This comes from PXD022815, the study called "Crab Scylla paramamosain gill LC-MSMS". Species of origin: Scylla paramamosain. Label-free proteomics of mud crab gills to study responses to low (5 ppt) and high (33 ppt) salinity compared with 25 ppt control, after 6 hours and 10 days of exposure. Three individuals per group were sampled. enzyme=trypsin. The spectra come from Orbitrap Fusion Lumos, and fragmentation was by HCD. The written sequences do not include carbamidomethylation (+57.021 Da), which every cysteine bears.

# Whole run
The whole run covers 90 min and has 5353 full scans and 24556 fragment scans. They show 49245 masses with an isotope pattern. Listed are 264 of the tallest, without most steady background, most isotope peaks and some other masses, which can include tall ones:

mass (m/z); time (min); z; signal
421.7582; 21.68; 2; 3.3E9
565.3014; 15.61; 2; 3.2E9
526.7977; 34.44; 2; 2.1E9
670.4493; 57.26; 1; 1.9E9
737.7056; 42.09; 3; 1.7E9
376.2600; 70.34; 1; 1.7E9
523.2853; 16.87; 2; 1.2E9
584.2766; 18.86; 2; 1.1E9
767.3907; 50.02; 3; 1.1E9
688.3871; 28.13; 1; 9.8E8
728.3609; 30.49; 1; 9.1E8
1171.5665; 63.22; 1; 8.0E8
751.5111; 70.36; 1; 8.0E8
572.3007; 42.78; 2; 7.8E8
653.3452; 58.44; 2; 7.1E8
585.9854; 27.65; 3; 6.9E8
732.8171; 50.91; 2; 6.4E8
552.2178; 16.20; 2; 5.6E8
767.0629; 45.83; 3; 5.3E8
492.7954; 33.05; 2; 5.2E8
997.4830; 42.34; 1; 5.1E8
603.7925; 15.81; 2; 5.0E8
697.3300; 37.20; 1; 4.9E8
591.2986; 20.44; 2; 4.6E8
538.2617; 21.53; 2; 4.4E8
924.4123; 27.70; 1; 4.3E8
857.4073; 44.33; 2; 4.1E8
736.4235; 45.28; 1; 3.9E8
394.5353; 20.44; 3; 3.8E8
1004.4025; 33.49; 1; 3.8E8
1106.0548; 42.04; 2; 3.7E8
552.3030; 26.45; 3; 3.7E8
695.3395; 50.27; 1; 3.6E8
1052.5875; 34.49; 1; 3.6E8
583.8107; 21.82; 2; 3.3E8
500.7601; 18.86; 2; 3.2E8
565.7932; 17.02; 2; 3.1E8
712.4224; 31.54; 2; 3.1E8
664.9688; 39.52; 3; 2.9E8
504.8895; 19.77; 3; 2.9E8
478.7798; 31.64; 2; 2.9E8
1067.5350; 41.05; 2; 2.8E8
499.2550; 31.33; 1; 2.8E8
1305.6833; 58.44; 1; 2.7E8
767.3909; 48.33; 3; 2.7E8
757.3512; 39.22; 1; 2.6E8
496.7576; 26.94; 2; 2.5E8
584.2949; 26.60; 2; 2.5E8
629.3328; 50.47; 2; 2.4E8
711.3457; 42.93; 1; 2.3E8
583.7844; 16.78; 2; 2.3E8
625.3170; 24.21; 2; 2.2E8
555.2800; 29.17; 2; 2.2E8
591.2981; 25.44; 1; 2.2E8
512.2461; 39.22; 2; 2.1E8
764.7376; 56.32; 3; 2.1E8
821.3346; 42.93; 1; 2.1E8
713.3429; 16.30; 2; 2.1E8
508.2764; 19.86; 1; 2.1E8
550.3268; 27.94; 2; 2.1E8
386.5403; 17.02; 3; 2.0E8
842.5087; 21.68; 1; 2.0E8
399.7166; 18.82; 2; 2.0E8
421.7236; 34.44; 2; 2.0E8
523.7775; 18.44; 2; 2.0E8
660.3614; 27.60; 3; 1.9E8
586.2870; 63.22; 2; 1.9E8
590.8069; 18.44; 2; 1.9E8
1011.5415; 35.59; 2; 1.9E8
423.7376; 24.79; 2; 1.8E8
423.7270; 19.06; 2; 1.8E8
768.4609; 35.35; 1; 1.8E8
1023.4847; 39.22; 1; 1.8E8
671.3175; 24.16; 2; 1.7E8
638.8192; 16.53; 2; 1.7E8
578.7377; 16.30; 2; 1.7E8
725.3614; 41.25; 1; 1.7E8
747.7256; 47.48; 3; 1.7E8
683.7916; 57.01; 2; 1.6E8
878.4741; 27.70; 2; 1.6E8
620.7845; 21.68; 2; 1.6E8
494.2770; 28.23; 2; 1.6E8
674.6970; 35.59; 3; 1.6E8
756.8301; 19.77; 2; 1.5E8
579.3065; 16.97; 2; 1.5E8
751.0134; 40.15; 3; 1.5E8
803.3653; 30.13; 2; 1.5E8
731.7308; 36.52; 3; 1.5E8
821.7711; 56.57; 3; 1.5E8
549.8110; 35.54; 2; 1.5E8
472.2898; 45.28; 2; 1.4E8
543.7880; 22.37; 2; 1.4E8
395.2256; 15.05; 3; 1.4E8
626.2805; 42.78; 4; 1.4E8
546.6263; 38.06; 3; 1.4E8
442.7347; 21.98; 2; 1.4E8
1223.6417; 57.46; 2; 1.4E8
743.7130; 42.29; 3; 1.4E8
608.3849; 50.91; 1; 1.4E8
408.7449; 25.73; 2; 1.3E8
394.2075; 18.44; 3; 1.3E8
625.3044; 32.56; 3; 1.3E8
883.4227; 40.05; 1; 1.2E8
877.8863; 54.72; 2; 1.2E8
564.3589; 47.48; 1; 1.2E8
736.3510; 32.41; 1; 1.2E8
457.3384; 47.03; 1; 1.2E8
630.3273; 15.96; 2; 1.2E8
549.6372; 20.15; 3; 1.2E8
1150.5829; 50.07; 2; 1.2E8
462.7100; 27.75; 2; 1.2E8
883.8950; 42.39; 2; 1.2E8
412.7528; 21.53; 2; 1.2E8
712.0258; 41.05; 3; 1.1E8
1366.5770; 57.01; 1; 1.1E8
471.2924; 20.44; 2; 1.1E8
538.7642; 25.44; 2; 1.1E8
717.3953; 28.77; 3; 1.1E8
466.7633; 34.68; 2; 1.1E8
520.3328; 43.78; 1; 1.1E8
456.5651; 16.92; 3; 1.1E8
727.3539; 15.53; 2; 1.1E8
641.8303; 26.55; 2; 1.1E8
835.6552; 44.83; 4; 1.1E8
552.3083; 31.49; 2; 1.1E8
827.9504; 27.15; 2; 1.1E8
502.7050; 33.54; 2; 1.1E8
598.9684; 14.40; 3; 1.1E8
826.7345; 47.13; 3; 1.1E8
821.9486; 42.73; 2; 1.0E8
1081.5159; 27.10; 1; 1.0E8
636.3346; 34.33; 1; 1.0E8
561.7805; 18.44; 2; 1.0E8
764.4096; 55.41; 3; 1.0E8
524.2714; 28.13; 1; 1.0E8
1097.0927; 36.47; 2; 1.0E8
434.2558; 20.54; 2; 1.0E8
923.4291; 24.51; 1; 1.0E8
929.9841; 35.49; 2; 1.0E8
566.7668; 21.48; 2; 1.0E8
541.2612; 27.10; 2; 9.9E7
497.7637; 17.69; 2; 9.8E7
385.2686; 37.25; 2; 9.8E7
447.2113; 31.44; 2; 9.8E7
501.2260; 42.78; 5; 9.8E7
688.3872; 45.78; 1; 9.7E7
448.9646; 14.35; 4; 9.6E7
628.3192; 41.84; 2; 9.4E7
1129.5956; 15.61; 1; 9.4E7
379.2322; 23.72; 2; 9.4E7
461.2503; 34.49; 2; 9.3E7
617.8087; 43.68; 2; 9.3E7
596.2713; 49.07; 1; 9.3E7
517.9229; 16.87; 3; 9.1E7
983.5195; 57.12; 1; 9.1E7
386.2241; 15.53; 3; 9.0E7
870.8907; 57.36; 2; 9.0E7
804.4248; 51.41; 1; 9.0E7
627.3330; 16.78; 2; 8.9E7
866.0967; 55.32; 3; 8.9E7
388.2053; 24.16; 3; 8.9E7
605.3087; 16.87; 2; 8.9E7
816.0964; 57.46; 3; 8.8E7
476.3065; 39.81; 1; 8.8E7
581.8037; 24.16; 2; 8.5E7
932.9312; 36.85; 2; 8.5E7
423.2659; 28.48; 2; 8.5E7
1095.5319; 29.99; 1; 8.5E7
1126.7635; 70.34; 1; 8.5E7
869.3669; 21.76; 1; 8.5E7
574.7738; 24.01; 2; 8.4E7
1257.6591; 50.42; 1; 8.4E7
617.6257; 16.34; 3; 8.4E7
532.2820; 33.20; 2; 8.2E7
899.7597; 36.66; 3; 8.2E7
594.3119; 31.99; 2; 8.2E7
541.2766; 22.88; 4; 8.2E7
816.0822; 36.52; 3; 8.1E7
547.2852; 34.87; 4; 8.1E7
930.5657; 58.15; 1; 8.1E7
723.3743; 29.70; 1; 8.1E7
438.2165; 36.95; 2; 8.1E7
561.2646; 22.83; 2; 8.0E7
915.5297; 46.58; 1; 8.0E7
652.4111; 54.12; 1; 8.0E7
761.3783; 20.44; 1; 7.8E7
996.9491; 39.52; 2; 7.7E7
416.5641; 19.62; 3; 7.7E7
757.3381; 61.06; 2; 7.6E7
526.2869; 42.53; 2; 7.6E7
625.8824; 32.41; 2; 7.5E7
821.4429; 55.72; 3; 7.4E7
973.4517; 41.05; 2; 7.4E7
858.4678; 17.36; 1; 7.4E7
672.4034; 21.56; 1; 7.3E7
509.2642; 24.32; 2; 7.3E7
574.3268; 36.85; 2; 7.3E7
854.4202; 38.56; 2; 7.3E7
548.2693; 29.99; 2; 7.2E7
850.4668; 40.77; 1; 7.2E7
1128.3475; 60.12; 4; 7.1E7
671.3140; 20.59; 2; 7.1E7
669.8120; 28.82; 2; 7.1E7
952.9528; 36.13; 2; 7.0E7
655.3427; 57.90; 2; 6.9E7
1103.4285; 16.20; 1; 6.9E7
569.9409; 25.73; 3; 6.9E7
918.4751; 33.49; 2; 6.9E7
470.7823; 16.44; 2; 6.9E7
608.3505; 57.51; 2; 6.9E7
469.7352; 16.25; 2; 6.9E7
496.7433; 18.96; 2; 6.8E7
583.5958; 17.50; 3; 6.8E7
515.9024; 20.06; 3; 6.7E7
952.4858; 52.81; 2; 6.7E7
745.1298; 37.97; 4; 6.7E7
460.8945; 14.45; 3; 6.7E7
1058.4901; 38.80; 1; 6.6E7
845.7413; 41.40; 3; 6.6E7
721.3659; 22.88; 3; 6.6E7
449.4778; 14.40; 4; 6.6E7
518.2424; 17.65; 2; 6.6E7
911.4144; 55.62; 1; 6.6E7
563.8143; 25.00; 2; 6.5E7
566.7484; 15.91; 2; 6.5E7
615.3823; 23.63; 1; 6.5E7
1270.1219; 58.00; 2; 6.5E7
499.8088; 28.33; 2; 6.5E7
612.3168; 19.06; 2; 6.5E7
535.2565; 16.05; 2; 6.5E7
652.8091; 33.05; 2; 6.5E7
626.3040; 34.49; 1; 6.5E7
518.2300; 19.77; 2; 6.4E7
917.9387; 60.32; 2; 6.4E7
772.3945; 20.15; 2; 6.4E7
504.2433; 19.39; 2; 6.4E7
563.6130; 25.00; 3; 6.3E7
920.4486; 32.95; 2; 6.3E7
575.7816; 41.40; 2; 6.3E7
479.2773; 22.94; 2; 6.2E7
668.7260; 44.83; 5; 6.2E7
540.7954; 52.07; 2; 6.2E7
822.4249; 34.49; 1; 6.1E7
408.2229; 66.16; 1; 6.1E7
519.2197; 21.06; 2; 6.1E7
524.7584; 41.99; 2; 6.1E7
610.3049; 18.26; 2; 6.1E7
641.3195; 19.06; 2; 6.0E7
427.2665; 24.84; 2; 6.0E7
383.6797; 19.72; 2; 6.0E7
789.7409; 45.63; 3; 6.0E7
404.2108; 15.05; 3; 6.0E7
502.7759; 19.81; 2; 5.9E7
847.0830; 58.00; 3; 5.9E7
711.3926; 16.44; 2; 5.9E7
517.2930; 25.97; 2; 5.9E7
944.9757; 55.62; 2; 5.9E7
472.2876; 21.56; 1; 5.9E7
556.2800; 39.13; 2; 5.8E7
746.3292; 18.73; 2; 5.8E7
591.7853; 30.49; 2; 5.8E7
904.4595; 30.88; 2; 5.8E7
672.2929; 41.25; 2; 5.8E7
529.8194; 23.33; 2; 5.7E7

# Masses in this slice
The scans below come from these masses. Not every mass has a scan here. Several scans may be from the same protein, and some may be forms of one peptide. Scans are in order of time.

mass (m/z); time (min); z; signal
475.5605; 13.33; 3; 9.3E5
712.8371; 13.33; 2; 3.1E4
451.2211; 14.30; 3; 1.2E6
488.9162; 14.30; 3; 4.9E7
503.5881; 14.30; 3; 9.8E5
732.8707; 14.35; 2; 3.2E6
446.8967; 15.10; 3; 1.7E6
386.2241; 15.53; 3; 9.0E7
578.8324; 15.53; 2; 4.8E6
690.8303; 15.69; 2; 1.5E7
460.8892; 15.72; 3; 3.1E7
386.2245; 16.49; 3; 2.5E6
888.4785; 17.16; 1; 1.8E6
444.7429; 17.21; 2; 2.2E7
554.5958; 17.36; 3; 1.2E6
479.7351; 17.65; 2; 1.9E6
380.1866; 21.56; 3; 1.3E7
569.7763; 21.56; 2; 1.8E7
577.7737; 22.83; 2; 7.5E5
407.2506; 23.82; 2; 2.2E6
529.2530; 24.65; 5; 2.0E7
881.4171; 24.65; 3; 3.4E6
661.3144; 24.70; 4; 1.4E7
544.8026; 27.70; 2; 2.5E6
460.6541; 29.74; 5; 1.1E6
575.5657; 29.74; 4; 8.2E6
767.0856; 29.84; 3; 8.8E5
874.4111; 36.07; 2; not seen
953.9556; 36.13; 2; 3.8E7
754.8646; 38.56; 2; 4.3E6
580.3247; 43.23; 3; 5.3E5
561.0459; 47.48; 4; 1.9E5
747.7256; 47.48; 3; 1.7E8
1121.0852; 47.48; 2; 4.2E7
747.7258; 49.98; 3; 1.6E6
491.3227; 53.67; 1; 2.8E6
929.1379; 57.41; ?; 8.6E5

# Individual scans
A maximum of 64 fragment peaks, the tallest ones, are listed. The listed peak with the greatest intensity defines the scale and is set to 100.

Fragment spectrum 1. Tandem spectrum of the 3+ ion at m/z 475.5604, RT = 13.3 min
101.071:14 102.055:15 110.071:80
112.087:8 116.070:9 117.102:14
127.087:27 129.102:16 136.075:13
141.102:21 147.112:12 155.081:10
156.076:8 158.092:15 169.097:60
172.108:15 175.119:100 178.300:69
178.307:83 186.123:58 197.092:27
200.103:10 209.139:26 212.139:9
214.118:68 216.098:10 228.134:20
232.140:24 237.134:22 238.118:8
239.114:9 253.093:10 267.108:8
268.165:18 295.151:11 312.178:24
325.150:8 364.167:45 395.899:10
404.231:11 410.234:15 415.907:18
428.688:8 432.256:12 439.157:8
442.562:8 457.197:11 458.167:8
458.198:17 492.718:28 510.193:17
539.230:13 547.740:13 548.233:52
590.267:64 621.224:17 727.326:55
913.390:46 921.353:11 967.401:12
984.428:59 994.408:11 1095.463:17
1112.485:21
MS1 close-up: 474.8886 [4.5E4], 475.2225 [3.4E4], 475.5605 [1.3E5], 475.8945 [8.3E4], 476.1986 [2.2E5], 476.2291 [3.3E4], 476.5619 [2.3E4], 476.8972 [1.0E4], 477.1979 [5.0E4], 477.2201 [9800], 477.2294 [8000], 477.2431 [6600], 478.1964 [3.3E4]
Best match: VNVQAGEHDYHR - 99%
Fragment assignments: y(1) 175.119, y(2) 312.178, y(4) 590.267, y(5) 727.326, y(5)^2 364.167, y(6)^2 428.688, y(7) 913.390, y(7)^2 457.197, y(8) 984.428, y(8)^2 492.718, y(9) 1112.485, b(2) 214.118, y(1)-NH3 158.092, y(2)-NH3 295.151, y(8)-NH3 967.401, y(9)-NH3 1095.463, y(9)-H2O^2 547.740, y(9)-NH3^2 548.233, b(2)-NH3 197.092, a(2) 186.123, internal QA-CO 172.108, internal QA 200.103, internal VQ 228.134, internal EH-CO 239.114, internal HD 253.093, internal EH 267.108, internal GEHD 439.157, imm Q 101.071, imm E 102.055, imm H 110.071, imm R-NH3 112.087, imm Y 136.075

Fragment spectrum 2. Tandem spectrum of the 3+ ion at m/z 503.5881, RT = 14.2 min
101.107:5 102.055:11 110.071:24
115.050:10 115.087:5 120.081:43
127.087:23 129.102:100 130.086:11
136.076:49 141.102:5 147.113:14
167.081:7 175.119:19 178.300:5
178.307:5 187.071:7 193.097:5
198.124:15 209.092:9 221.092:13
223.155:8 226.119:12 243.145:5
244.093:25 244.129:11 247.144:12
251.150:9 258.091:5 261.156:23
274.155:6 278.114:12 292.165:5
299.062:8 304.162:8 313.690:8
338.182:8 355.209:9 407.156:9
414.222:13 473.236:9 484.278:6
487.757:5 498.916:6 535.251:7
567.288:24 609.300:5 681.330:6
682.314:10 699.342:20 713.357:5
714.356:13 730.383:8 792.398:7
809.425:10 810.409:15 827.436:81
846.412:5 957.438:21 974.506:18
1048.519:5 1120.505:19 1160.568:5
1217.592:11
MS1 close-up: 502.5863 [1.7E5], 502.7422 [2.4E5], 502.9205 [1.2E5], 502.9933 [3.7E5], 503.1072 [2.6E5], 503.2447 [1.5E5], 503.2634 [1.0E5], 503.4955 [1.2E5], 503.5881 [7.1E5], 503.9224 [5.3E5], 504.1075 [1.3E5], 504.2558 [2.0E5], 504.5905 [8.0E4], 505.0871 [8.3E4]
Best match: KYGGEFPTRPDNK - 99%
Fragment assignments: y(1) 147.113, y(2) 261.156, y(4) 473.236, y(6) 730.383, y(7) 827.436, y(7)^2 414.222, y(8) 974.506, y(8)^2 487.757, y(10) 1160.568, y(11) 1217.592, y(11)^2 609.300, b(2) 292.165, b(5) 535.251, b(6) 682.314, b(10)^2 567.288, y(1)-H2O 129.102, y(1)-NH3 130.086, y(2)-H2O 243.145, y(2)-NH3 244.129, y(6)-NH3 713.357, y(7)-H2O 809.425, y(7)-NH3 810.409, b(2)-H2O 274.155, a(1) 101.107, internal GG 115.050, internal GE 187.071, internal YG-CO 193.097, internal YG 221.092, internal GGE 244.093, internal YGG 278.114, internal PTR 355.209, internal YGGE 407.156, internal PTRPDN 681.330, imm E 102.055, imm F 120.081, imm Y 136.076

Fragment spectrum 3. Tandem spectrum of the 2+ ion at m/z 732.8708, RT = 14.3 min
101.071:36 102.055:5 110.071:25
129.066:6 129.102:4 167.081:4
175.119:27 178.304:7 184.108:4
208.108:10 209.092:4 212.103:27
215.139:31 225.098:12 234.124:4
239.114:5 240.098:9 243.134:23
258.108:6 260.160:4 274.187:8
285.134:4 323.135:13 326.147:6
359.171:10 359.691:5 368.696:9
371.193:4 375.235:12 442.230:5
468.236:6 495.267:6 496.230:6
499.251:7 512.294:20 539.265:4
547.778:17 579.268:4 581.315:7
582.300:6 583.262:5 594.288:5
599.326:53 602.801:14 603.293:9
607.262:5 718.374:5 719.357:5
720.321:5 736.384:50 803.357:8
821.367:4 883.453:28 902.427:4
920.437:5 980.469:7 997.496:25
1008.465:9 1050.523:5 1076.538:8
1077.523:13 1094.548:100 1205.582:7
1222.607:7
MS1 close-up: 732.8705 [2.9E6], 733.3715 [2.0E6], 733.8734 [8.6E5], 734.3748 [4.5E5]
Best match: LEQPNFHSHTVR - 99%
Fragment assignments: y(1) 175.119, y(2) 274.187, y(3) 375.235, y(4) 512.294, y(5) 599.326, y(6) 736.384, y(6)^2 368.696, y(7) 883.453, y(7)^2 442.230, y(8) 997.496, y(8)^2 499.251, y(9) 1094.548, y(9)^2 547.778, y(10) 1222.607, b(2) 243.134, b(3) 371.193, y(4)-NH3 495.267, y(5)-H2O 581.315, y(6)-H2O 718.374, y(6)-NH3 719.357, y(6)-H2O^2 359.691, y(8)-NH3 980.469, y(9)-H2O 1076.538, y(9)-NH3 1077.523, y(9)-NH3^2 539.265, y(10)-NH3 1205.582, y(10)-H2O^2 602.801, y(10)-NH3^2 603.293, a(2) 215.139, internal PN-CO 184.108, internal PN 212.103, internal HS 225.098, internal HT 239.114, internal EQ-H2O 240.098, internal EQ 258.108, internal FH 285.134, internal SHT 326.147, internal PNF 359.171, internal PNFH 496.230, internal PNFHS 583.262, internal PNFHSH 720.321, imm Q 101.071, imm E 102.055, imm H 110.071

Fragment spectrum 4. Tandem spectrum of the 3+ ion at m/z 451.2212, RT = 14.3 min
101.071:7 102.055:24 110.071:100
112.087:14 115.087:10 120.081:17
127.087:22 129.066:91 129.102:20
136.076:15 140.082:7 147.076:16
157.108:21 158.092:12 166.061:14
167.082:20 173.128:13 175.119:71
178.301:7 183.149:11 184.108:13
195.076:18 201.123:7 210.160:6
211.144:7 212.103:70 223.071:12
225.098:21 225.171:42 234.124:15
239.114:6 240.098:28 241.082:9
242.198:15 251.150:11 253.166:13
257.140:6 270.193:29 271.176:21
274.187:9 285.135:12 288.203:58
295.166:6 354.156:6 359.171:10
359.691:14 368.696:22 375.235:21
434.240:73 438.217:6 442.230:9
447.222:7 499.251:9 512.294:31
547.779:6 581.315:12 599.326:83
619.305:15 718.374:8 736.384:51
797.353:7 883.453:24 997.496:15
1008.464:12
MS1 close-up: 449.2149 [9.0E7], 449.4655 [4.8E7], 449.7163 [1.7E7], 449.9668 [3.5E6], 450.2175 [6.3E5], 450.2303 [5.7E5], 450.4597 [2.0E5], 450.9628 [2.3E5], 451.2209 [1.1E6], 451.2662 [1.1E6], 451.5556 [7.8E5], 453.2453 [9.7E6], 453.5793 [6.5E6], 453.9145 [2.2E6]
Compared with scan 3, this peptide measures about 113.09 Da lighter. Recurring here: that scan's y(5), y(6), y(6)^2, y(7), y(7)^2, y(8), y(8)^2 and y(9)^2.
Best match: EQPNFHSHTVR - 99%
Fragment assignments: y(1) 175.119, y(2) 274.187, y(3) 375.235, y(4) 512.294, y(5) 599.326, y(6) 736.384, y(6)^2 368.696, y(7) 883.453, y(7)^2 442.230, y(8) 997.496, y(8)^2 499.251, y(9)^2 547.779, y(1)-H2O 157.108, y(1)-NH3 158.092, y(5)-H2O 581.315, y(6)-H2O 718.374, y(6)-H2O^2 359.691, b(2)-H2O 240.098, b(2)-NH3 241.082, a(1) 102.055, internal TV-CO 173.128, internal PN-CO 184.108, internal TV 201.123, internal PN 212.103, internal HS 225.098, internal HT 239.114, internal FH-CO 257.140, internal FH 285.135, internal PNF 359.171, imm Q 101.071, imm H 110.071, imm R-NH3 112.087, imm F 120.081

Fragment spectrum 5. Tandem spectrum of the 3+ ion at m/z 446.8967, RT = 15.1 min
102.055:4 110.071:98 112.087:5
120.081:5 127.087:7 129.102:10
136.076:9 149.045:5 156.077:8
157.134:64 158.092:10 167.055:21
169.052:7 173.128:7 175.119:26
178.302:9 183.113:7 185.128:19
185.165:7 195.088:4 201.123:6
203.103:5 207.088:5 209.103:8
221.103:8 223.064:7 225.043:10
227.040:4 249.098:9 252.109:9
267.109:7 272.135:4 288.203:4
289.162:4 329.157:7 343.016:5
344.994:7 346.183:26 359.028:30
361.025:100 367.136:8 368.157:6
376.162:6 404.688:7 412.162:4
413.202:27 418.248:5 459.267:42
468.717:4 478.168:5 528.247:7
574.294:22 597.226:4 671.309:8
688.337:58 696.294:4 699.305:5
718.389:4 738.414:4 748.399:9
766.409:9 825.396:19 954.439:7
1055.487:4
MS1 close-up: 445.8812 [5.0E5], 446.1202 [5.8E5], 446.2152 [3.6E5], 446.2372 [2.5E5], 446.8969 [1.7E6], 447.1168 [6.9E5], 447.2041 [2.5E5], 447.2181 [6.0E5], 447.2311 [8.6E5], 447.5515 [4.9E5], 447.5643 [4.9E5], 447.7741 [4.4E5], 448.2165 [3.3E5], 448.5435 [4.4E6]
Best match: ALVTEHNDLGGGR - 99%
Fragment assignments: y(1) 175.119, y(3) 289.162, y(4) 346.183, y(5) 459.267, y(6) 574.294, y(7) 688.337, y(8) 825.396, y(8)^2 413.202, y(9) 954.439, y(10) 1055.487, y(10)^2 528.247, b(2) 185.128, y(1)-NH3 158.092, y(3)-NH3 272.135, y(4)-NH3 329.157, y(7)-NH3 671.309, y(8)-NH3^2 404.688, y(9)-H2O^2 468.717, a(2) 157.134, internal VT-CO 173.128, internal VT-H2O 183.113, internal VT 201.123, internal EH-H2O 249.098, internal HN 252.109, internal EH 267.109, internal HND 367.136, internal TEH 368.157, imm E 102.055, imm H 110.071, imm R-NH3 112.087

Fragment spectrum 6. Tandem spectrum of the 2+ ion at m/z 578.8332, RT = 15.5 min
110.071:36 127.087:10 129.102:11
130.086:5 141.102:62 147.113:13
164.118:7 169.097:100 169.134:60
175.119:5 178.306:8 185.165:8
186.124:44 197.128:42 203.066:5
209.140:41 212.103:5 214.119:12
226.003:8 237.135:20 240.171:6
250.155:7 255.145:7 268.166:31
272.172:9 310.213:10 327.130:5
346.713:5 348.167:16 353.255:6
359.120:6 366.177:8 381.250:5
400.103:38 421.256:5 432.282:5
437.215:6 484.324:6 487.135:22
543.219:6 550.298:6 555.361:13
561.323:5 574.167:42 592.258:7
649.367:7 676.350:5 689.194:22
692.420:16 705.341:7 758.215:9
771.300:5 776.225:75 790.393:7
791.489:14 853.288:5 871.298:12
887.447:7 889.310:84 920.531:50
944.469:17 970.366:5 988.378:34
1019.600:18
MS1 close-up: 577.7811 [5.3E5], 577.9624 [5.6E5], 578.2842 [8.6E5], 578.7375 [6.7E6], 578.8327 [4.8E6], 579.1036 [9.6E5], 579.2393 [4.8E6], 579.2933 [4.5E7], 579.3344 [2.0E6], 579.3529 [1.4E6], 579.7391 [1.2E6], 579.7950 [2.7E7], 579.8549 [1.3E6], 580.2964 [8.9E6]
Best match: HVEVHALVPR - 99%
Fragment assignments: y(1) 175.119, y(2) 272.172, y(4) 484.324, y(5) 555.361, y(6) 692.420, y(6)^2 346.713, y(7) 791.489, y(8) 920.531, y(9) 1019.600, b(2) 237.135, b(3) 366.177, y(2)-NH3 255.145, b(3)-H2O 348.167, a(2) 209.140, internal LVP 310.213, internal ALVP 381.250, internal VHAL 421.256, internal EVHA 437.215, imm H 110.071

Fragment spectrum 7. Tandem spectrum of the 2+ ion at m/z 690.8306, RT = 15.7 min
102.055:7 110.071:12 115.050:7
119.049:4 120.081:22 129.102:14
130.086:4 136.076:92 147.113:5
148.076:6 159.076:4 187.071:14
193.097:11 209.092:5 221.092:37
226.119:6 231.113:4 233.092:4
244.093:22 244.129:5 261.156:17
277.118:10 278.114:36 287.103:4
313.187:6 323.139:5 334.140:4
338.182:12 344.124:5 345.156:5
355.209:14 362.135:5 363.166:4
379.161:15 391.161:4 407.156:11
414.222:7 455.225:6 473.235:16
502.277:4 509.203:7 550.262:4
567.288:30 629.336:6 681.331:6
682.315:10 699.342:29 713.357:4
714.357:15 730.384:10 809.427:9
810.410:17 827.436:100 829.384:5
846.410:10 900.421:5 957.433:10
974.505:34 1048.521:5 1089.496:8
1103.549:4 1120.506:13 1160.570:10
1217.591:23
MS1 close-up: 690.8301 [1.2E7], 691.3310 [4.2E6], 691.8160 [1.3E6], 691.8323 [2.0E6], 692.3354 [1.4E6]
Relative to scan 2, the neutral mass is about 128.10 Da lighter. Recurring here: scan 2's y(2), y(4), y(6), y(7), y(7)^2, y(8), y(10) and y(11). Moved by the same mass: that scan's b(5) to 407.156 (b(4) here).
Best match: YGGEFPTRPDNK - 99%
Fragment assignments: y(1) 147.113, y(2) 261.156, y(4) 473.235, y(5) 629.336, y(6) 730.384, y(7) 827.436, y(7)^2 414.222, y(8) 974.505, y(9) 1103.549, y(10) 1160.570, y(11) 1217.591, b(2) 221.092, b(3) 278.114, b(4) 407.156, b(10) 1120.506, y(1)-H2O 129.102, y(1)-NH3 130.086, y(2)-NH3 244.129, y(4)-H2O 455.225, y(6)-NH3 713.357, y(7)-H2O 809.427, y(7)-NH3 810.410, a(2) 193.097, a(4) 379.161, precursor-NH3^2 682.315, internal GG 115.050, internal GE-CO 159.076, internal GE 187.071, internal GGE 244.093, internal EF 277.118, internal GEF 334.140, internal PTR 355.209, internal GGEF 391.161, internal FPTR 502.277, internal PTRPD 567.288, internal PTRPDN 681.331, imm E 102.055, imm F 120.081, imm Y 136.076

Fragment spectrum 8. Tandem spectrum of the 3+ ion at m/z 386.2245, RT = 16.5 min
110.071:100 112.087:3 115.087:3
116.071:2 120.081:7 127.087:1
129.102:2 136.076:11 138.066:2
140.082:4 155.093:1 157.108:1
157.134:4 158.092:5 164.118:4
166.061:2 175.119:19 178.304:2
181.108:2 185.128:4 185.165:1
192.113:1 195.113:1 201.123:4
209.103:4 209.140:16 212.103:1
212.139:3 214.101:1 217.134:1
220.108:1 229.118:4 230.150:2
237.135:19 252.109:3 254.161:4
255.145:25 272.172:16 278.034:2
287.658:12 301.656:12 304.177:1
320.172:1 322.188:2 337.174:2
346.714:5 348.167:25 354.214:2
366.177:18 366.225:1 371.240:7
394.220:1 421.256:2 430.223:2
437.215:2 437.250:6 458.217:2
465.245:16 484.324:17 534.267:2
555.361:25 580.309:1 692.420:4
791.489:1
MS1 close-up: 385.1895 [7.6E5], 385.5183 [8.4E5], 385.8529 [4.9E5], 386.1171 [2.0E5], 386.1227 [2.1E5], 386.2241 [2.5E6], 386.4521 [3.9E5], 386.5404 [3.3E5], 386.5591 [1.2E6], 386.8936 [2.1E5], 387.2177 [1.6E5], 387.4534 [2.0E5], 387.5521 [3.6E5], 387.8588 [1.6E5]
Same neutral mass as scan 6, at another charge. Shared peaks include scan 6's b(3), y(1), y(2), y(4), y(5), y(6), y(6)^2 and y(7).
Best match: HVEVHALVPR - 99%
Fragment assignments: y(1) 175.119, y(2) 272.172, y(3) 371.240, y(4) 484.324, y(5) 555.361, y(6) 692.420, y(6)^2 346.714, y(7) 791.489, b(2) 237.135, b(3) 366.177, b(4) 465.245, b(5)^2 301.656, b(6)^2 337.174, y(1)-H2O 157.108, y(1)-NH3 158.092, y(2)-H2O 254.161, y(2)-NH3 255.145, y(3)-NH3 354.214, b(3)-H2O 348.167, a(2) 209.140, a(4) 437.250, internal AL-CO 157.134, internal HA-CO 181.108, internal AL 185.128, internal VE-CO 201.123, internal HA 209.103, internal VE 229.118, internal HAL 322.188, internal VHAL 421.256, internal EVHA 437.215, imm H 110.071, imm R-NH3 112.087

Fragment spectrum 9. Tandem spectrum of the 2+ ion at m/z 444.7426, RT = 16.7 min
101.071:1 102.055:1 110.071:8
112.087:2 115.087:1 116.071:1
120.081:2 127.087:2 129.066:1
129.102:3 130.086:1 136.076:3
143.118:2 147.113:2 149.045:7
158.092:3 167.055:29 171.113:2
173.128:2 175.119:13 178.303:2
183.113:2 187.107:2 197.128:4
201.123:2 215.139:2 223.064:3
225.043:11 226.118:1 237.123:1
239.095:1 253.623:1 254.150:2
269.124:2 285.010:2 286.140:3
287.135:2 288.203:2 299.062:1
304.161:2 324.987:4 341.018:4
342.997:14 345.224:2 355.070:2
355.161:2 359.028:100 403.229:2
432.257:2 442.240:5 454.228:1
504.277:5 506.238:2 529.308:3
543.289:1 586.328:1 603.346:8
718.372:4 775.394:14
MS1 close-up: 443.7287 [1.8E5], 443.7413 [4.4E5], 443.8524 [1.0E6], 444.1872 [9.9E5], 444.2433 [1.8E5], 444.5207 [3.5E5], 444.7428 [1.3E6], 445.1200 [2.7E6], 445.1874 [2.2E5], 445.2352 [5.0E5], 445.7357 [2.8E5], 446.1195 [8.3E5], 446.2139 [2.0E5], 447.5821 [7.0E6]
Best match: IGDVTVER - 99%
Fragment assignments: y(1) 175.119, y(2) 304.161, y(3) 403.229, y(4) 504.277, y(5) 603.346, y(6) 718.372, y(7) 775.394, b(2) 171.113, b(3) 286.140, y(1)-NH3 158.092, y(2)-NH3 287.135, a(2) 143.118, imm E 102.055, imm R-NH3 112.087

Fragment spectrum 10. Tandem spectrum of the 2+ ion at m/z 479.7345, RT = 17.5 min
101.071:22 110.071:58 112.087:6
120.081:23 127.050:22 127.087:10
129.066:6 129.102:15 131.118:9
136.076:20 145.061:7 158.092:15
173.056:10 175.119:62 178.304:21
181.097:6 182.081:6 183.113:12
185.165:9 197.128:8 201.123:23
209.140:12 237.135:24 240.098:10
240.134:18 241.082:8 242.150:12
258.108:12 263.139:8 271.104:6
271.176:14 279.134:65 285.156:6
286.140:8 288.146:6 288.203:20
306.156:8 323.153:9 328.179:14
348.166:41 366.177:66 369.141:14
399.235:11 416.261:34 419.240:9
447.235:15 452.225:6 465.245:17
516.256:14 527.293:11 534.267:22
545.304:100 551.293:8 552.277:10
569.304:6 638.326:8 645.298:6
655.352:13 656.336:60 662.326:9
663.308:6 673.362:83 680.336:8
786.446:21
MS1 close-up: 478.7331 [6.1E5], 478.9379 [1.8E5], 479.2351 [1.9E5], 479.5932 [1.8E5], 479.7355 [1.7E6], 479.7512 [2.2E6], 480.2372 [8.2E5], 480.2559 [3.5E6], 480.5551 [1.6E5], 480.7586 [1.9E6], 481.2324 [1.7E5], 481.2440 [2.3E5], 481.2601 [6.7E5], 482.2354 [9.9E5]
Best match: EVHVSQPY - 99%
Fragment assignments: y(1) 182.081, y(2) 279.134, b(3) 366.177, b(4) 465.245, b(5) 552.277, b(6) 680.336, b(3)-H2O 348.166, b(4)-H2O 447.235, b(5)-H2O 534.267, b(6)-H2O 662.326, b(6)-NH3 663.308, a(2) 201.123, internal HVSQ 452.225, imm Q 101.071, imm H 110.071, imm Y 136.076

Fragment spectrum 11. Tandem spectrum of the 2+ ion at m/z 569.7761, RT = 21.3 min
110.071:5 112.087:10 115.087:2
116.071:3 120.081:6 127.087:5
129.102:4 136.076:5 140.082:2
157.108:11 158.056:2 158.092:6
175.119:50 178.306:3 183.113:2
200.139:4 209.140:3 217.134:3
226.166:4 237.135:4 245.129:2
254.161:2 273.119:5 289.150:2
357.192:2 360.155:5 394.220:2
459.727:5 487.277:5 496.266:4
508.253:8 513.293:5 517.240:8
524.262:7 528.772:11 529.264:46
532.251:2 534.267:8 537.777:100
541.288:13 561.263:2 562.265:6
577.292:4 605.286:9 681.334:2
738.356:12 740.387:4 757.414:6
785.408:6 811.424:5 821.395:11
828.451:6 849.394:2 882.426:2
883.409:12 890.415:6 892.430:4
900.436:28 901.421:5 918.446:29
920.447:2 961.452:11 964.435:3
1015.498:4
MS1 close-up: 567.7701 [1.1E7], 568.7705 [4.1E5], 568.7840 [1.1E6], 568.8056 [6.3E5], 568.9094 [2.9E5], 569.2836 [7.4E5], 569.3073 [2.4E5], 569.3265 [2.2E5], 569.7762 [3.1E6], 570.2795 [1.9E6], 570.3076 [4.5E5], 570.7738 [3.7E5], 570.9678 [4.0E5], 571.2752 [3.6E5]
Best match: RPM[Oxidation]GFPFDR - 99%
Fragment assignments: y(1) 175.119, y(4) 534.267, y(5) 681.334, y(6) 738.356, b(2) 254.161, b(5) 605.286, b(8) 964.435, y(1)-H2O 157.108, y(1)-NH3 158.092, y(2)-NH3 273.119, y(4)-NH3 517.240, y(7)-CH4SO 821.395, y(8)-CH4SO 918.446, b(2)-NH3 237.135, b(4)-CH4SO 394.220, b(5)-CH4SO 541.288, b(7)-CH4SO 785.408, b(8)-CH4SO 900.436, a(2) 226.166, a(5) 577.292, precursor-CH4SO^2 537.777, precursor-NH3^2 561.263, internal PFD 360.155, imm R-NH3 112.087, imm F 120.081

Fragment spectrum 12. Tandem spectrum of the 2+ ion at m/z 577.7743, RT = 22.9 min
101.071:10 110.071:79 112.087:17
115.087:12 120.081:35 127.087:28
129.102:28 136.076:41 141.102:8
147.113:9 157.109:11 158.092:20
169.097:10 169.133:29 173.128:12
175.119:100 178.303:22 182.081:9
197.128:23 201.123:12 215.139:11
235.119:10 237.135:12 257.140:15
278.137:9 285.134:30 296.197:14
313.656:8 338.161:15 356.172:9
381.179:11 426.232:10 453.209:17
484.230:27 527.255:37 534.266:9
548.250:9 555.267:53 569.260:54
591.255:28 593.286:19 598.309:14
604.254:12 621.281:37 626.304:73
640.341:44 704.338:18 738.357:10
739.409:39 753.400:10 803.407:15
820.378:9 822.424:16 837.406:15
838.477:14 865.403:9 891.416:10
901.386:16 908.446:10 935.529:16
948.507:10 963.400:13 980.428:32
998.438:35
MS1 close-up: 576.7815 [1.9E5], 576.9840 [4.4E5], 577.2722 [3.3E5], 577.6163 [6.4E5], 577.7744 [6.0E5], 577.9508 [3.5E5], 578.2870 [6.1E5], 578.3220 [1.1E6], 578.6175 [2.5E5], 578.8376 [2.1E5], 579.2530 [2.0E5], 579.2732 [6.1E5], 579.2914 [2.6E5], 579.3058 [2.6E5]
Compared with scan 11, the neutral mass is about 16.00 Da heavier. Shared peaks include scan 11's y(1), y(4) and y(6). Shifted by that mass: that scan's b(5) to 621.281, b(8) to 980.428.
Best match: RPM[Dioxidation]GFPFDR - 50%; or RPM[Oxidation]GYPFDR - 35%
Fragment assignments (top candidate): y(1) 175.119, y(4) 534.266, y(6) 738.357, y(7) 901.386, y(8) 998.438, b(5) 621.281, b(7) 865.403, b(8) 980.428, y(1)-H2O 157.109, y(1)-NH3 158.092, b(2)-NH3 237.135, b(5)-NH3 604.254, b(8)-NH3 963.400, a(5) 593.286, a(7) 837.406, precursor-NH3^2 569.260, imm R-NH3 112.087, imm F 120.081

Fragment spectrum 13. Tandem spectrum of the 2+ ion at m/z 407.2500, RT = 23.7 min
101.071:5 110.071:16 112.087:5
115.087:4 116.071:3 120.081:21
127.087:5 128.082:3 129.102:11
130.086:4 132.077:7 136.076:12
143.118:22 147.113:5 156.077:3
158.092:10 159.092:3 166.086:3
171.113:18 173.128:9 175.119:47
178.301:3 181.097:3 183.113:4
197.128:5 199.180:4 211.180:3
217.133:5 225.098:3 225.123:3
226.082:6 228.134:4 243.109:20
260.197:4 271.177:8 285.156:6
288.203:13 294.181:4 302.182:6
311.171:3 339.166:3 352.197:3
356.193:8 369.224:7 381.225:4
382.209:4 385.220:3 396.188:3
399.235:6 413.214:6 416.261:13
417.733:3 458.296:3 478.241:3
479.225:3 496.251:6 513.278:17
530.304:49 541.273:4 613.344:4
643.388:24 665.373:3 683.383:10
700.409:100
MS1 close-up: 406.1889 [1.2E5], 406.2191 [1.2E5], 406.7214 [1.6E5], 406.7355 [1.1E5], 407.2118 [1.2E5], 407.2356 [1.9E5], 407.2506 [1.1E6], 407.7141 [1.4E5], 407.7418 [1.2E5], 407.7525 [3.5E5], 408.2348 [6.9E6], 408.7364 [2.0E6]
Best match: LGLNQLR - 98%
Fragment assignments: y(1) 175.119, y(2) 288.203, y(3) 416.261, y(4) 530.304, y(5) 643.388, y(6) 700.409, b(2) 171.113, y(1)-NH3 158.092, y(2)-NH3 271.177, y(3)-NH3 399.235, y(4)-NH3 513.278, y(6)-NH3 683.383, a(2) 143.118, internal LN 228.134, internal NQ 243.109, internal GLN 285.156, internal LNQ 356.193, internal GLNQ 413.214, imm Q 101.071, imm R-NH3 112.087

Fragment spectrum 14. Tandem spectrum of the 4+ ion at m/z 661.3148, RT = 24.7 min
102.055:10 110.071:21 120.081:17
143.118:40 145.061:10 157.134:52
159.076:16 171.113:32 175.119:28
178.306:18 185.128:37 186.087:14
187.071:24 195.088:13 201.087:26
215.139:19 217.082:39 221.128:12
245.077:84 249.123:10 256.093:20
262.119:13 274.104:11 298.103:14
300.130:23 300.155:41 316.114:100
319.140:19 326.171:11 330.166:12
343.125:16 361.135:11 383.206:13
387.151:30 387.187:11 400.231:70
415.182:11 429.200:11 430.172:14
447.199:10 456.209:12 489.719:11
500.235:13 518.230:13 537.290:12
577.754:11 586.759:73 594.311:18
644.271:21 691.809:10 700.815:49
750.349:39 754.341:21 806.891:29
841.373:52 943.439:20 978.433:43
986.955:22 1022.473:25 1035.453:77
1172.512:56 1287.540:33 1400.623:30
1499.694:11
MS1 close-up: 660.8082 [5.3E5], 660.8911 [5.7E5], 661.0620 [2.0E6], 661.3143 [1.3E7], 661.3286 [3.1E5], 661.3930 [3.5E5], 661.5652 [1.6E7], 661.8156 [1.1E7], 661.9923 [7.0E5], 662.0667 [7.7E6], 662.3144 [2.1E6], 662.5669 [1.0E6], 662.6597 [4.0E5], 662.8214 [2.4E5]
Best match: LADEAVASGSELVLDHGHSCGHPQR - 99%
Fragment assignments: y(1) 175.119, y(3) 400.231, y(4) 537.290, y(5) 594.311, y(6) 754.341, y(7) 841.373, y(8) 978.433, y(8)^2 489.719, y(9) 1035.453, y(9)^2 518.230, y(10) 1172.512, y(10)^2 586.759, y(11) 1287.540, y(11)^2 644.271, y(12) 1400.623, y(12)^2 700.815, y(13) 1499.694, y(13)^2 750.349, y(14)^2 806.891, y(17)^2 943.439, y(18)^2 986.955, y(19)^2 1022.473, b(2) 185.128, b(3) 300.155, b(4) 429.200, b(5) 500.235, y(3)-NH3 383.206, y(10)-H2O^2 577.754, y(12)-H2O^2 691.809, a(2) 157.134, internal AV-CO 143.118, internal SG 145.061, internal AS 159.076, internal AV 171.113, internal AD 187.071, internal HG 195.088, internal EA 201.087, internal SE 217.082, internal DE 245.077, internal GSE-H2O 256.093, internal GSE 274.104, internal ADE-H2O 298.103, internal ADE 316.114, internal SEL 330.166, internal SGSE 361.135, internal ADEA 387.151, internal GSEL 387.187, internal DEAV 415.182, imm E 102.055, imm H 110.071

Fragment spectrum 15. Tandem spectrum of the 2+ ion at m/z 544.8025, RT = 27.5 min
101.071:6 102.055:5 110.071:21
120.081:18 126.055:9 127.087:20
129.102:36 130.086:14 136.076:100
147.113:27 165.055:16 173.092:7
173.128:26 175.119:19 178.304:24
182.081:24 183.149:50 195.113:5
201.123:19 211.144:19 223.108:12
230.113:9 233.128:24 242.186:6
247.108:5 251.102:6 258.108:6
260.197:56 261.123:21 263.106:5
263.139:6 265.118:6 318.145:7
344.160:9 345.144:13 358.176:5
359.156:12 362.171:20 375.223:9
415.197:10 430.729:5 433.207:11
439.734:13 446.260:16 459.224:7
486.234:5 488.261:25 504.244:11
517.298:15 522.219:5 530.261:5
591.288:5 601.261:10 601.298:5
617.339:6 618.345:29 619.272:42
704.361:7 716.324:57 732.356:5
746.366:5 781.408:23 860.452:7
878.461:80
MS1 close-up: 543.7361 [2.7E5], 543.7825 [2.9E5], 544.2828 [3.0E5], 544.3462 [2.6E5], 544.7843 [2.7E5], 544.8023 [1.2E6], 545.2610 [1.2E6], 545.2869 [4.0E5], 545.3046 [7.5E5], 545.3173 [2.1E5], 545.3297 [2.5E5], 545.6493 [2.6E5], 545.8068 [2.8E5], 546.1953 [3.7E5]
Best match: LPPYTAADLK - 99%
Fragment assignments: y(1) 147.113, y(2) 260.197, y(3) 375.223, y(4) 446.260, y(5) 517.298, y(6) 618.345, y(7) 781.408, y(8) 878.461, y(8)^2 439.734, y(9)^2 488.261, b(2) 211.144, y(1)-H2O 129.102, y(1)-NH3 130.086, y(2)-H2O 242.186, y(8)-H2O 860.452, y(8)-H2O^2 430.729, a(2) 183.149, internal TA 173.092, internal PP 195.113, internal PY-CO 233.128, internal YT-H2O 247.108, internal AAD 258.108, internal PY 261.123, internal YT 265.118, internal PYT-H2O 344.160, internal PPY 358.176, internal TAAD 359.156, internal PYT 362.171, internal PYTA 433.207, internal PPYT 459.224, internal PYTAA 504.244, internal PPYTA 530.261, internal PPYTAA 601.298, internal PYTAAD 619.272, imm Y 136.076

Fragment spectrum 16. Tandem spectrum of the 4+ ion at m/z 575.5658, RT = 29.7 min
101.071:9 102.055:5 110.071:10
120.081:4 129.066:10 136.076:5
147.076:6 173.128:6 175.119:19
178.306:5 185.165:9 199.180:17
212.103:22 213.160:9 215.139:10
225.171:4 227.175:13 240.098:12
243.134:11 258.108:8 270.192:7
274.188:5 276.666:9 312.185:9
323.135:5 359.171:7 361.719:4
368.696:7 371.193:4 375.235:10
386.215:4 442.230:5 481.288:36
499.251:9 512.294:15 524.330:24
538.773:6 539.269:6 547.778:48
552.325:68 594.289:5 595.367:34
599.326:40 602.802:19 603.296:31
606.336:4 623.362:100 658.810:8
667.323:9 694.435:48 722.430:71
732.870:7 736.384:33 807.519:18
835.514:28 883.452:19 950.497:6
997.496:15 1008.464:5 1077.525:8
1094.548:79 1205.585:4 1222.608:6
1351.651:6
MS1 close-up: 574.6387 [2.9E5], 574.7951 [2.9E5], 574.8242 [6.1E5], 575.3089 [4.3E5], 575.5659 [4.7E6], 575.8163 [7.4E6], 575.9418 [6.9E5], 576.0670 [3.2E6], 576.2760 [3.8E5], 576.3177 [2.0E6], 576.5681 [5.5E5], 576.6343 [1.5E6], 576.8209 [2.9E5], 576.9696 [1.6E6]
Against scan 3, the neutral mass is about 834.51 Da heavier. The peaks in common include scan 3's y(6)^2, y(7), y(7)^2, y(8), y(8)^2, y(9), y(9)^2 and y(10).
Best match: RIPNAAVLLEQPNFHSHTVR - 99%
Fragment assignments: y(1) 175.119, y(2) 274.188, y(3) 375.235, y(4) 512.294, y(5) 599.326, y(6) 736.384, y(6)^2 368.696, y(7) 883.452, y(7)^2 442.230, y(8) 997.496, y(8)^2 499.251, y(9) 1094.548, y(9)^2 547.778, y(10) 1222.608, y(11) 1351.651, y(12)^2 732.870, b(2) 270.192, b(4) 481.288, b(5) 552.325, b(5)^2 276.666, b(6) 623.362, b(6)^2 312.185, b(7) 722.430, b(7)^2 361.719, b(8) 835.514, y(9)-NH3 1077.525, y(9)-H2O^2 538.773, y(9)-NH3^2 539.269, y(10)-NH3 1205.585, y(10)-H2O^2 602.802, y(10)-NH3^2 603.296, y(11)-H2O^2 667.323, b(6)-NH3 606.336, a(5) 524.330, a(6) 595.367, a(7) 694.435, a(8) 807.519, internal VL-CO 185.165, internal LL-CO 199.180, internal PN 212.103, internal VL 213.160, internal LE-CO 215.139, internal LL 227.175, internal EQ-H2O 240.098, internal LE 243.134, internal EQ 258.108, internal PNF 359.171, internal LEQ 371.193, imm Q 101.071, imm E 102.055, imm H 110.071, imm F 120.081

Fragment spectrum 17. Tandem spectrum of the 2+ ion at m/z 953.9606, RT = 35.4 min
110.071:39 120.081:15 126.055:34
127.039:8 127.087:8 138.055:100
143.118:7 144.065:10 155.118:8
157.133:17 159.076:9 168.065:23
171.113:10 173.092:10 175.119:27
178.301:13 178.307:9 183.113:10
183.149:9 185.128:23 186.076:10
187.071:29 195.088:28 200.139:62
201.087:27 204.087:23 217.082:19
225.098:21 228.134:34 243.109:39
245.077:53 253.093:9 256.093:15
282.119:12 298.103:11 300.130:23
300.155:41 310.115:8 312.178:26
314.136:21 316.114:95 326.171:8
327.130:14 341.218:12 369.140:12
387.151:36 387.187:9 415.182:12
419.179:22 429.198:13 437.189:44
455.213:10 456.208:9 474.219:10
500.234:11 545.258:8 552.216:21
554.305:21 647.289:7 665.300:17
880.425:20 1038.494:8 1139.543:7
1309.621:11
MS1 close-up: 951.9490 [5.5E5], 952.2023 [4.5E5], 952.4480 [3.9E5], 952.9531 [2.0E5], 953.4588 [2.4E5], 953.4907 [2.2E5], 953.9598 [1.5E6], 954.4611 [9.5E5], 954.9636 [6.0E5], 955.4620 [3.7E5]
Relative to scan 14, the neutral mass is about 735.32 Da lighter. Shared peaks include that scan's b(2), b(3), b(4) and b(5). Moved by the same mass: scan 14's y(8) to 243.109 (y(2) here), y(9) to 300.130 (y(3) here), y(10) to 437.189 (y(4) here), y(11) to 552.216 (y(5) here), y(12) to 665.300 (y(6) here).
Best match: LADEAVASGSELVLDHGHS - 99%
Fragment assignments: y(2) 243.109, y(3) 300.130, y(4) 437.189, y(5) 552.216, y(6) 665.300, b(2) 185.128, b(3) 300.155, b(4) 429.198, b(5) 500.234, y(2)-H2O 225.098, y(3)-H2O 282.119, y(4)-H2O 419.179, y(6)-H2O 647.289, a(2) 157.133, internal ADE-H2O 298.103, internal DHG 310.115, internal ADE 316.114, internal ADEA 387.151, internal GSEL 387.187, internal DEAV 415.182, imm H 110.071

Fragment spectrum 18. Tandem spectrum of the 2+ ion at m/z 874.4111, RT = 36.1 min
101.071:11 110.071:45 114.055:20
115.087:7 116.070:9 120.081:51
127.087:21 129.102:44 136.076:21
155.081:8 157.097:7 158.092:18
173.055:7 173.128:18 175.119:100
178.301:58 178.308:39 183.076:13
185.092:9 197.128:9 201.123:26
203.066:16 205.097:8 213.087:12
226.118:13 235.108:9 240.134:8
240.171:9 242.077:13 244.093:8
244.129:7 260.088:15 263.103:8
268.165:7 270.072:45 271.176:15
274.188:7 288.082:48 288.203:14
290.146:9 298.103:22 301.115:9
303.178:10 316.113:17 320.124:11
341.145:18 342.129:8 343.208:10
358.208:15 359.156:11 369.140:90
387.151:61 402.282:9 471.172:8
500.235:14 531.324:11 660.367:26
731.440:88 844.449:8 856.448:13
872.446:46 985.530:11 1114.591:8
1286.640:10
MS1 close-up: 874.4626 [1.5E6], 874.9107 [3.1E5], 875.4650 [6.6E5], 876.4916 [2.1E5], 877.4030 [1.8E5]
Best match: [Acetyl]-ASDFGDQLPDEEKVR - 99%
Fragment assignments: y(1) 175.119, y(2) 274.188, y(3) 402.282, y(4) 531.324, y(5) 660.367, y(7) 872.446, y(8) 985.530, b(1) 114.055, b(3) 316.113, y(1)-NH3 158.092, b(2)-H2O 183.076, b(3)-H2O 298.103, internal GDQ 301.115, internal DFG 320.124, internal PDE 342.129, internal PDEE 471.172, imm Q 101.071, imm F 120.081

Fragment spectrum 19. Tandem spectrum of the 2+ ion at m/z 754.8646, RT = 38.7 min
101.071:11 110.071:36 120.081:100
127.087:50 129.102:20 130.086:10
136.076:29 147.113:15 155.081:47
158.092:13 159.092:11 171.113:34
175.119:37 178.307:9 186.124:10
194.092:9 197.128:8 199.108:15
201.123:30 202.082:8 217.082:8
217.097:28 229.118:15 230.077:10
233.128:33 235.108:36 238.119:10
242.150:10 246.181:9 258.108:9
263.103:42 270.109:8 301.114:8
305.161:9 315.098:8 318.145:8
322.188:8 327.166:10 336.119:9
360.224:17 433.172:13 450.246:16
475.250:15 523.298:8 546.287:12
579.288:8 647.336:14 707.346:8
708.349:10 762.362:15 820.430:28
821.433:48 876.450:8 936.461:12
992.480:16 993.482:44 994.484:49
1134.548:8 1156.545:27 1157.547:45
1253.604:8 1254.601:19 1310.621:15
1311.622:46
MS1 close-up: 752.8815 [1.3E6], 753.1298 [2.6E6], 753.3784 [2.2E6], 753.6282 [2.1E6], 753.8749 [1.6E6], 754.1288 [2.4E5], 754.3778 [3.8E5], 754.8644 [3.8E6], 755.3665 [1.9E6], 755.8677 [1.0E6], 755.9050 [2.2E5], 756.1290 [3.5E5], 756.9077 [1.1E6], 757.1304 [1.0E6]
Best match: FDLGNSLDTADNVK - 99%
Fragment assignments: y(1) 147.113, y(2) 246.181, y(3) 360.224, y(4) 475.250, y(5) 546.287, y(6) 647.336, y(7) 762.362, b(2) 263.103, y(1)-H2O 129.102, y(1)-NH3 130.086, a(2) 235.108, internal ADN 301.114, imm F 120.081

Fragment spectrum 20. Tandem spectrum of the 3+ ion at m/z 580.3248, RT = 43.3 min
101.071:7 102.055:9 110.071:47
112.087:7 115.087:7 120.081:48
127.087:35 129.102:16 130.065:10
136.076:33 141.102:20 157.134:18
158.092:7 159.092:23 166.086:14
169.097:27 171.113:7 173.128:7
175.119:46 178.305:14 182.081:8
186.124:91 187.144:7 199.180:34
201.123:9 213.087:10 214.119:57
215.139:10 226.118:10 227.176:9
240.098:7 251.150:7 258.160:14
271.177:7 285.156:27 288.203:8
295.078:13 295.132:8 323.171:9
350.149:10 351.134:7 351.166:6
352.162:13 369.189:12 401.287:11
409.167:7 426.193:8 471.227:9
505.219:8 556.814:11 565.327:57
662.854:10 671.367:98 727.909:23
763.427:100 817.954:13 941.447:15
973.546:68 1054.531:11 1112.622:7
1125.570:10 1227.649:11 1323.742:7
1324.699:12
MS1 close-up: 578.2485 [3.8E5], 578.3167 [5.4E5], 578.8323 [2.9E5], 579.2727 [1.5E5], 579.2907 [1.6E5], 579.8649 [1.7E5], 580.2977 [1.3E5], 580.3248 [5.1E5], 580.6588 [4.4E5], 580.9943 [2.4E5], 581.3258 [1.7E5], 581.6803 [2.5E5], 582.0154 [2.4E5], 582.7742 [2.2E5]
Best match: NVAIPDRPAFQELIR - 99%
Fragment assignments: y(1) 175.119, y(2) 288.203, y(3) 401.287, y(8) 973.546, y(9)^2 565.327, y(11)^2 671.367, y(12)^2 727.909, y(13)^2 763.427, b(2) 214.119, b(3) 285.156, y(1)-NH3 158.092, y(2)-NH3 271.177, y(9)-NH3 1112.622, y(9)-NH3^2 556.814, y(10)-NH3 1227.649, y(11)-NH3 1324.699, y(11)-NH3^2 662.854, a(2) 186.124, internal PA-CO 141.102, internal PA 169.097, internal VA 171.113, internal LI-CO 199.180, internal PD 213.087, internal LI 227.176, internal PDR 369.189, imm Q 101.071, imm E 102.055, imm R-NH3 112.087, imm F 120.081

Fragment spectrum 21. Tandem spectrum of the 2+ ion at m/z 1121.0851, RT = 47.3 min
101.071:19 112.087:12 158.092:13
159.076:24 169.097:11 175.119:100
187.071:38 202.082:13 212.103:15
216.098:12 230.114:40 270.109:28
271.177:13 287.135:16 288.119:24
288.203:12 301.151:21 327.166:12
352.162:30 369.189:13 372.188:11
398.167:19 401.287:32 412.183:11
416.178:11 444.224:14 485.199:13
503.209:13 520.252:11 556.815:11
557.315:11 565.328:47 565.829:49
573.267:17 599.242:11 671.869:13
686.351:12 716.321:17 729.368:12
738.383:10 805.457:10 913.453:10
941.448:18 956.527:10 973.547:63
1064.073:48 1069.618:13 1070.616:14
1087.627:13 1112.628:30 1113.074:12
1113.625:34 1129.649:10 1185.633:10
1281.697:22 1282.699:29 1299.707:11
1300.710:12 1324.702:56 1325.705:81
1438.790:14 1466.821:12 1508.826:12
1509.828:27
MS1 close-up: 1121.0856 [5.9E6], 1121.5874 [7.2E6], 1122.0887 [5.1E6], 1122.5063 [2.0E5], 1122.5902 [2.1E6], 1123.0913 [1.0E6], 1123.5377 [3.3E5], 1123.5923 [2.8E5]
Compared with scan 20, the neutral mass is about 502.20 Da heavier. Recurring here: scan 20's y(1), y(2), y(3) and y(8). Moved by the same mass: that scan's b(2) to 716.321 (b(7) here).
Best match: DATQSNVAIPDRPAFQELIR - 99%
Fragment assignments: y(1) 175.119, y(2) 288.203, y(3) 401.287, y(6) 805.457, y(8) 973.547, y(9) 1129.649, b(2) 187.071, b(3) 288.119, b(4) 416.178, b(5) 503.209, b(7) 716.321, y(1)-NH3 158.092, y(2)-NH3 271.177, y(8)-NH3 956.527, y(9)-NH3 1112.628, y(11)-NH3 1324.702, y(13)-NH3 1508.826, b(3)-H2O 270.109, b(4)-H2O 398.167, b(5)-H2O 485.199, b(6)-H2O 599.242, a(2) 159.076, internal PA 169.097, internal SN 202.082, internal TQ-H2O 212.103, internal QS 216.098, internal TQ 230.114, internal ATQ 301.151, internal PDR 369.189, internal SNVA 372.188, internal PAFQ 444.224, internal PAFQE 573.267, internal PAFQEL 686.351, imm Q 101.071, imm R-NH3 112.087, y(9)-NH3 isotope 1113.625, y(11)-NH3 isotope 1325.705

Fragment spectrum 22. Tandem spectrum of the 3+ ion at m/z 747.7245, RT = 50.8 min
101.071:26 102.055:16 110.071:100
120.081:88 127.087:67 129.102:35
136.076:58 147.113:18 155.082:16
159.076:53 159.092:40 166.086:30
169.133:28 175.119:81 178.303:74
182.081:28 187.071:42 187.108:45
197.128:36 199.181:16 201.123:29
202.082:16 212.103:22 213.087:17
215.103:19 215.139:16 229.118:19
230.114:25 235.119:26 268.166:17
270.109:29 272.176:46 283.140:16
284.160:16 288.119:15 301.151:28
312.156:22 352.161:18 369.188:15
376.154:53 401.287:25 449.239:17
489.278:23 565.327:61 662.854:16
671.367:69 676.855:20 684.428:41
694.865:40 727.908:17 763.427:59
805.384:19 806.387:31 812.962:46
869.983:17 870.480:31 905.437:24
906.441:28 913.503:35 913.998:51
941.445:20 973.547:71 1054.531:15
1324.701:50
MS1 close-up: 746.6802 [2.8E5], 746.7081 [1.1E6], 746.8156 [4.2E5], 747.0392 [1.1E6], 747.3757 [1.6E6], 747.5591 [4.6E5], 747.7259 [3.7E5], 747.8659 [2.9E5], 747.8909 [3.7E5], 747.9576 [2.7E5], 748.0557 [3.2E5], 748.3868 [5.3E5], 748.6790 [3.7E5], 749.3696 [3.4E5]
The same neutral mass as scan 21, in a different charge state, but 3 min later. Recurring here: that scan's b(2), b(3), y(1), y(3) and y(8).
Best match: DATQSNVAIPDRPAFQELIR - 99%
Fragment assignments: y(1) 175.119, y(3) 401.287, y(8) 973.547, y(9)^2 565.327, y(11)^2 671.367, y(12)^2 727.908, y(13)^2 763.427, y(14)^2 812.962, y(15)^2 869.983, y(16)^2 913.503, b(2) 187.071, b(3) 288.119, y(11)-NH3 1324.701, y(11)-NH3^2 662.854, b(3)-H2O 270.109, a(2) 159.076, internal ATQ-H2O 283.140, internal ATQ 301.151, internal PDR 369.188, imm Q 101.071, imm E 102.055, imm F 120.081, y(15)^2 isotope 870.480, y(16)^2 isotope 913.998

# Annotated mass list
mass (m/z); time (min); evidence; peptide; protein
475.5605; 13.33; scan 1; VNVQAGEHDYHR; Tyrosinase copper-binding domain-containing protein (A0AAW0UDF1)
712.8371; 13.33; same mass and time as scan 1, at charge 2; VNVQAGEHDYHR; Tyrosinase copper-binding domain-containing protein (A0AAW0UDF1)
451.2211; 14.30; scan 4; EQPNFHSHTVR; Tyrosinase copper-binding domain-containing protein (A0AAW0UDF1)
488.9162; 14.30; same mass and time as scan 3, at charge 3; LEQPNFHSHTVR; Tyrosinase copper-binding domain-containing protein (A0AAW0UDF1)
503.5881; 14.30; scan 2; KYGGEFPTRPDNK; Tyrosinase copper-binding domain-containing protein (A0AAW0UDF1)
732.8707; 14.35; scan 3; LEQPNFHSHTVR; Tyrosinase copper-binding domain-containing protein (A0AAW0UDF1)
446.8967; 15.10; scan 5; ALVTEHNDLGGGR; F-actin-capping protein subunit alpha (A0AAW0V3D4)
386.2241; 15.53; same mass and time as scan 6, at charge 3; HVEVHALVPR; Tyrosinase copper-binding domain-containing protein (A0AAW0UDF1)
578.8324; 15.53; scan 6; HVEVHALVPR; Tyrosinase copper-binding domain-containing protein (A0AAW0UDF1)
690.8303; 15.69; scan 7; YGGEFPTRPDNK; Tyrosinase copper-binding domain-containing protein (A0AAW0UDF1)
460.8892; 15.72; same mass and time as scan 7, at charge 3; YGGEFPTRPDNK; Tyrosinase copper-binding domain-containing protein (A0AAW0UDF1)
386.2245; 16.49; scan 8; HVEVHALVPR; Tyrosinase copper-binding domain-containing protein (A0AAW0UDF1)
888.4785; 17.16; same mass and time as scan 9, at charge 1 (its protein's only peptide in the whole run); IGDVTVER; Uncharacterized protein (A0AAW0U4Y8) (rests on one peptide)
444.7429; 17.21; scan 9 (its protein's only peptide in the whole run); IGDVTVER; Uncharacterized protein (A0AAW0U4Y8) (rests on one peptide)
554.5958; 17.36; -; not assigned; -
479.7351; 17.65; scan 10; EVHVSQPY; Uncharacterized protein (A0AAW0SRS4)
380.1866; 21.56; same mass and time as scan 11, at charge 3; RPM[Oxidation]GFPFDR; Tyrosinase copper-binding domain-containing protein (A0AAW0UDF1)
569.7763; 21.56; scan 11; RPM[Oxidation]GFPFDR; Tyrosinase copper-binding domain-containing protein (A0AAW0UDF1)
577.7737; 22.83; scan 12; RPM[Dioxidation]GFPFDR (uncertain); Tyrosinase copper-binding domain-containing protein (A0AAW0UDF1), if the peptide is right
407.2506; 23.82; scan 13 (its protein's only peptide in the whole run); LGLNQLR; ADP-ribosylation factor (A0AAW0UC75) (rests on one peptide)
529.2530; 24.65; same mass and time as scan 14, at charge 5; LADEAVASGSELVLDHGHSCGHPQR; Tyrosinase copper-binding domain-containing protein (A0AAW0UDF1)
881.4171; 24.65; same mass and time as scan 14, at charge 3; LADEAVASGSELVLDHGHSCGHPQR; Tyrosinase copper-binding domain-containing protein (A0AAW0UDF1)
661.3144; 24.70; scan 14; LADEAVASGSELVLDHGHSCGHPQR; Tyrosinase copper-binding domain-containing protein (A0AAW0UDF1)
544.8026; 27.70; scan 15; LPPYTAADLK; Tyrosinase copper-binding domain-containing protein (A0AAW0UDF1)
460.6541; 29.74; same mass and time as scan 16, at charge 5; RIPNAAVLLEQPNFHSHTVR; Tyrosinase copper-binding domain-containing protein (A0AAW0UDF1)
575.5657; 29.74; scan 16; RIPNAAVLLEQPNFHSHTVR; Tyrosinase copper-binding domain-containing protein (A0AAW0UDF1)
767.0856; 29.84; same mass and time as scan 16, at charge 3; RIPNAAVLLEQPNFHSHTVR; Tyrosinase copper-binding domain-containing protein (A0AAW0UDF1)
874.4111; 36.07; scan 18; [Acetyl]-ASDFGDQLPDEEKVR; F-actin-capping protein subunit alpha (A0AAW0V3D4)
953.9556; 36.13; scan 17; LADEAVASGSELVLDHGHS; Tyrosinase copper-binding domain-containing protein (A0AAW0UDF1)
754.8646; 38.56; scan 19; FDLGNSLDTADNVK; Tyrosinase copper-binding domain-containing protein (A0AAW0UDF1)
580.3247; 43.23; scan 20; NVAIPDRPAFQELIR; Tyrosinase copper-binding domain-containing protein (A0AAW0UDF1)
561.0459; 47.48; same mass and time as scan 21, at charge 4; DATQSNVAIPDRPAFQELIR; Tyrosinase copper-binding domain-containing protein (A0AAW0UDF1)
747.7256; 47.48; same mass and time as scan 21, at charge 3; DATQSNVAIPDRPAFQELIR; Tyrosinase copper-binding domain-containing protein (A0AAW0UDF1)
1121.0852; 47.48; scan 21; DATQSNVAIPDRPAFQELIR; Tyrosinase copper-binding domain-containing protein (A0AAW0UDF1)
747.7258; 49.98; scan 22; DATQSNVAIPDRPAFQELIR; Tyrosinase copper-binding domain-containing protein (A0AAW0UDF1)
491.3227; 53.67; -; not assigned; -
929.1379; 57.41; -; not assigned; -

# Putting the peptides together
- Scans 1, 2, 3, 4, 6, 7, 8, 11, 14, 15, 16, 17, 19, 20, 21 and 22: 14 peptides of Tyrosinase copper-binding domain-containing protein (O3P69_004988, A0AAW0UDF1). These scans cover residues 276-288, 411-420, 443-466, 520-576 and 629-657 of its 834 residues. Scan 12 may belong here too.
- Scans 5 and 18: 2 peptides of F-actin-capping protein subunit alpha (O3P69_001725, A0AAW0V3D4). These scans cover residues 2-16 and 75-87 of its 287 residues.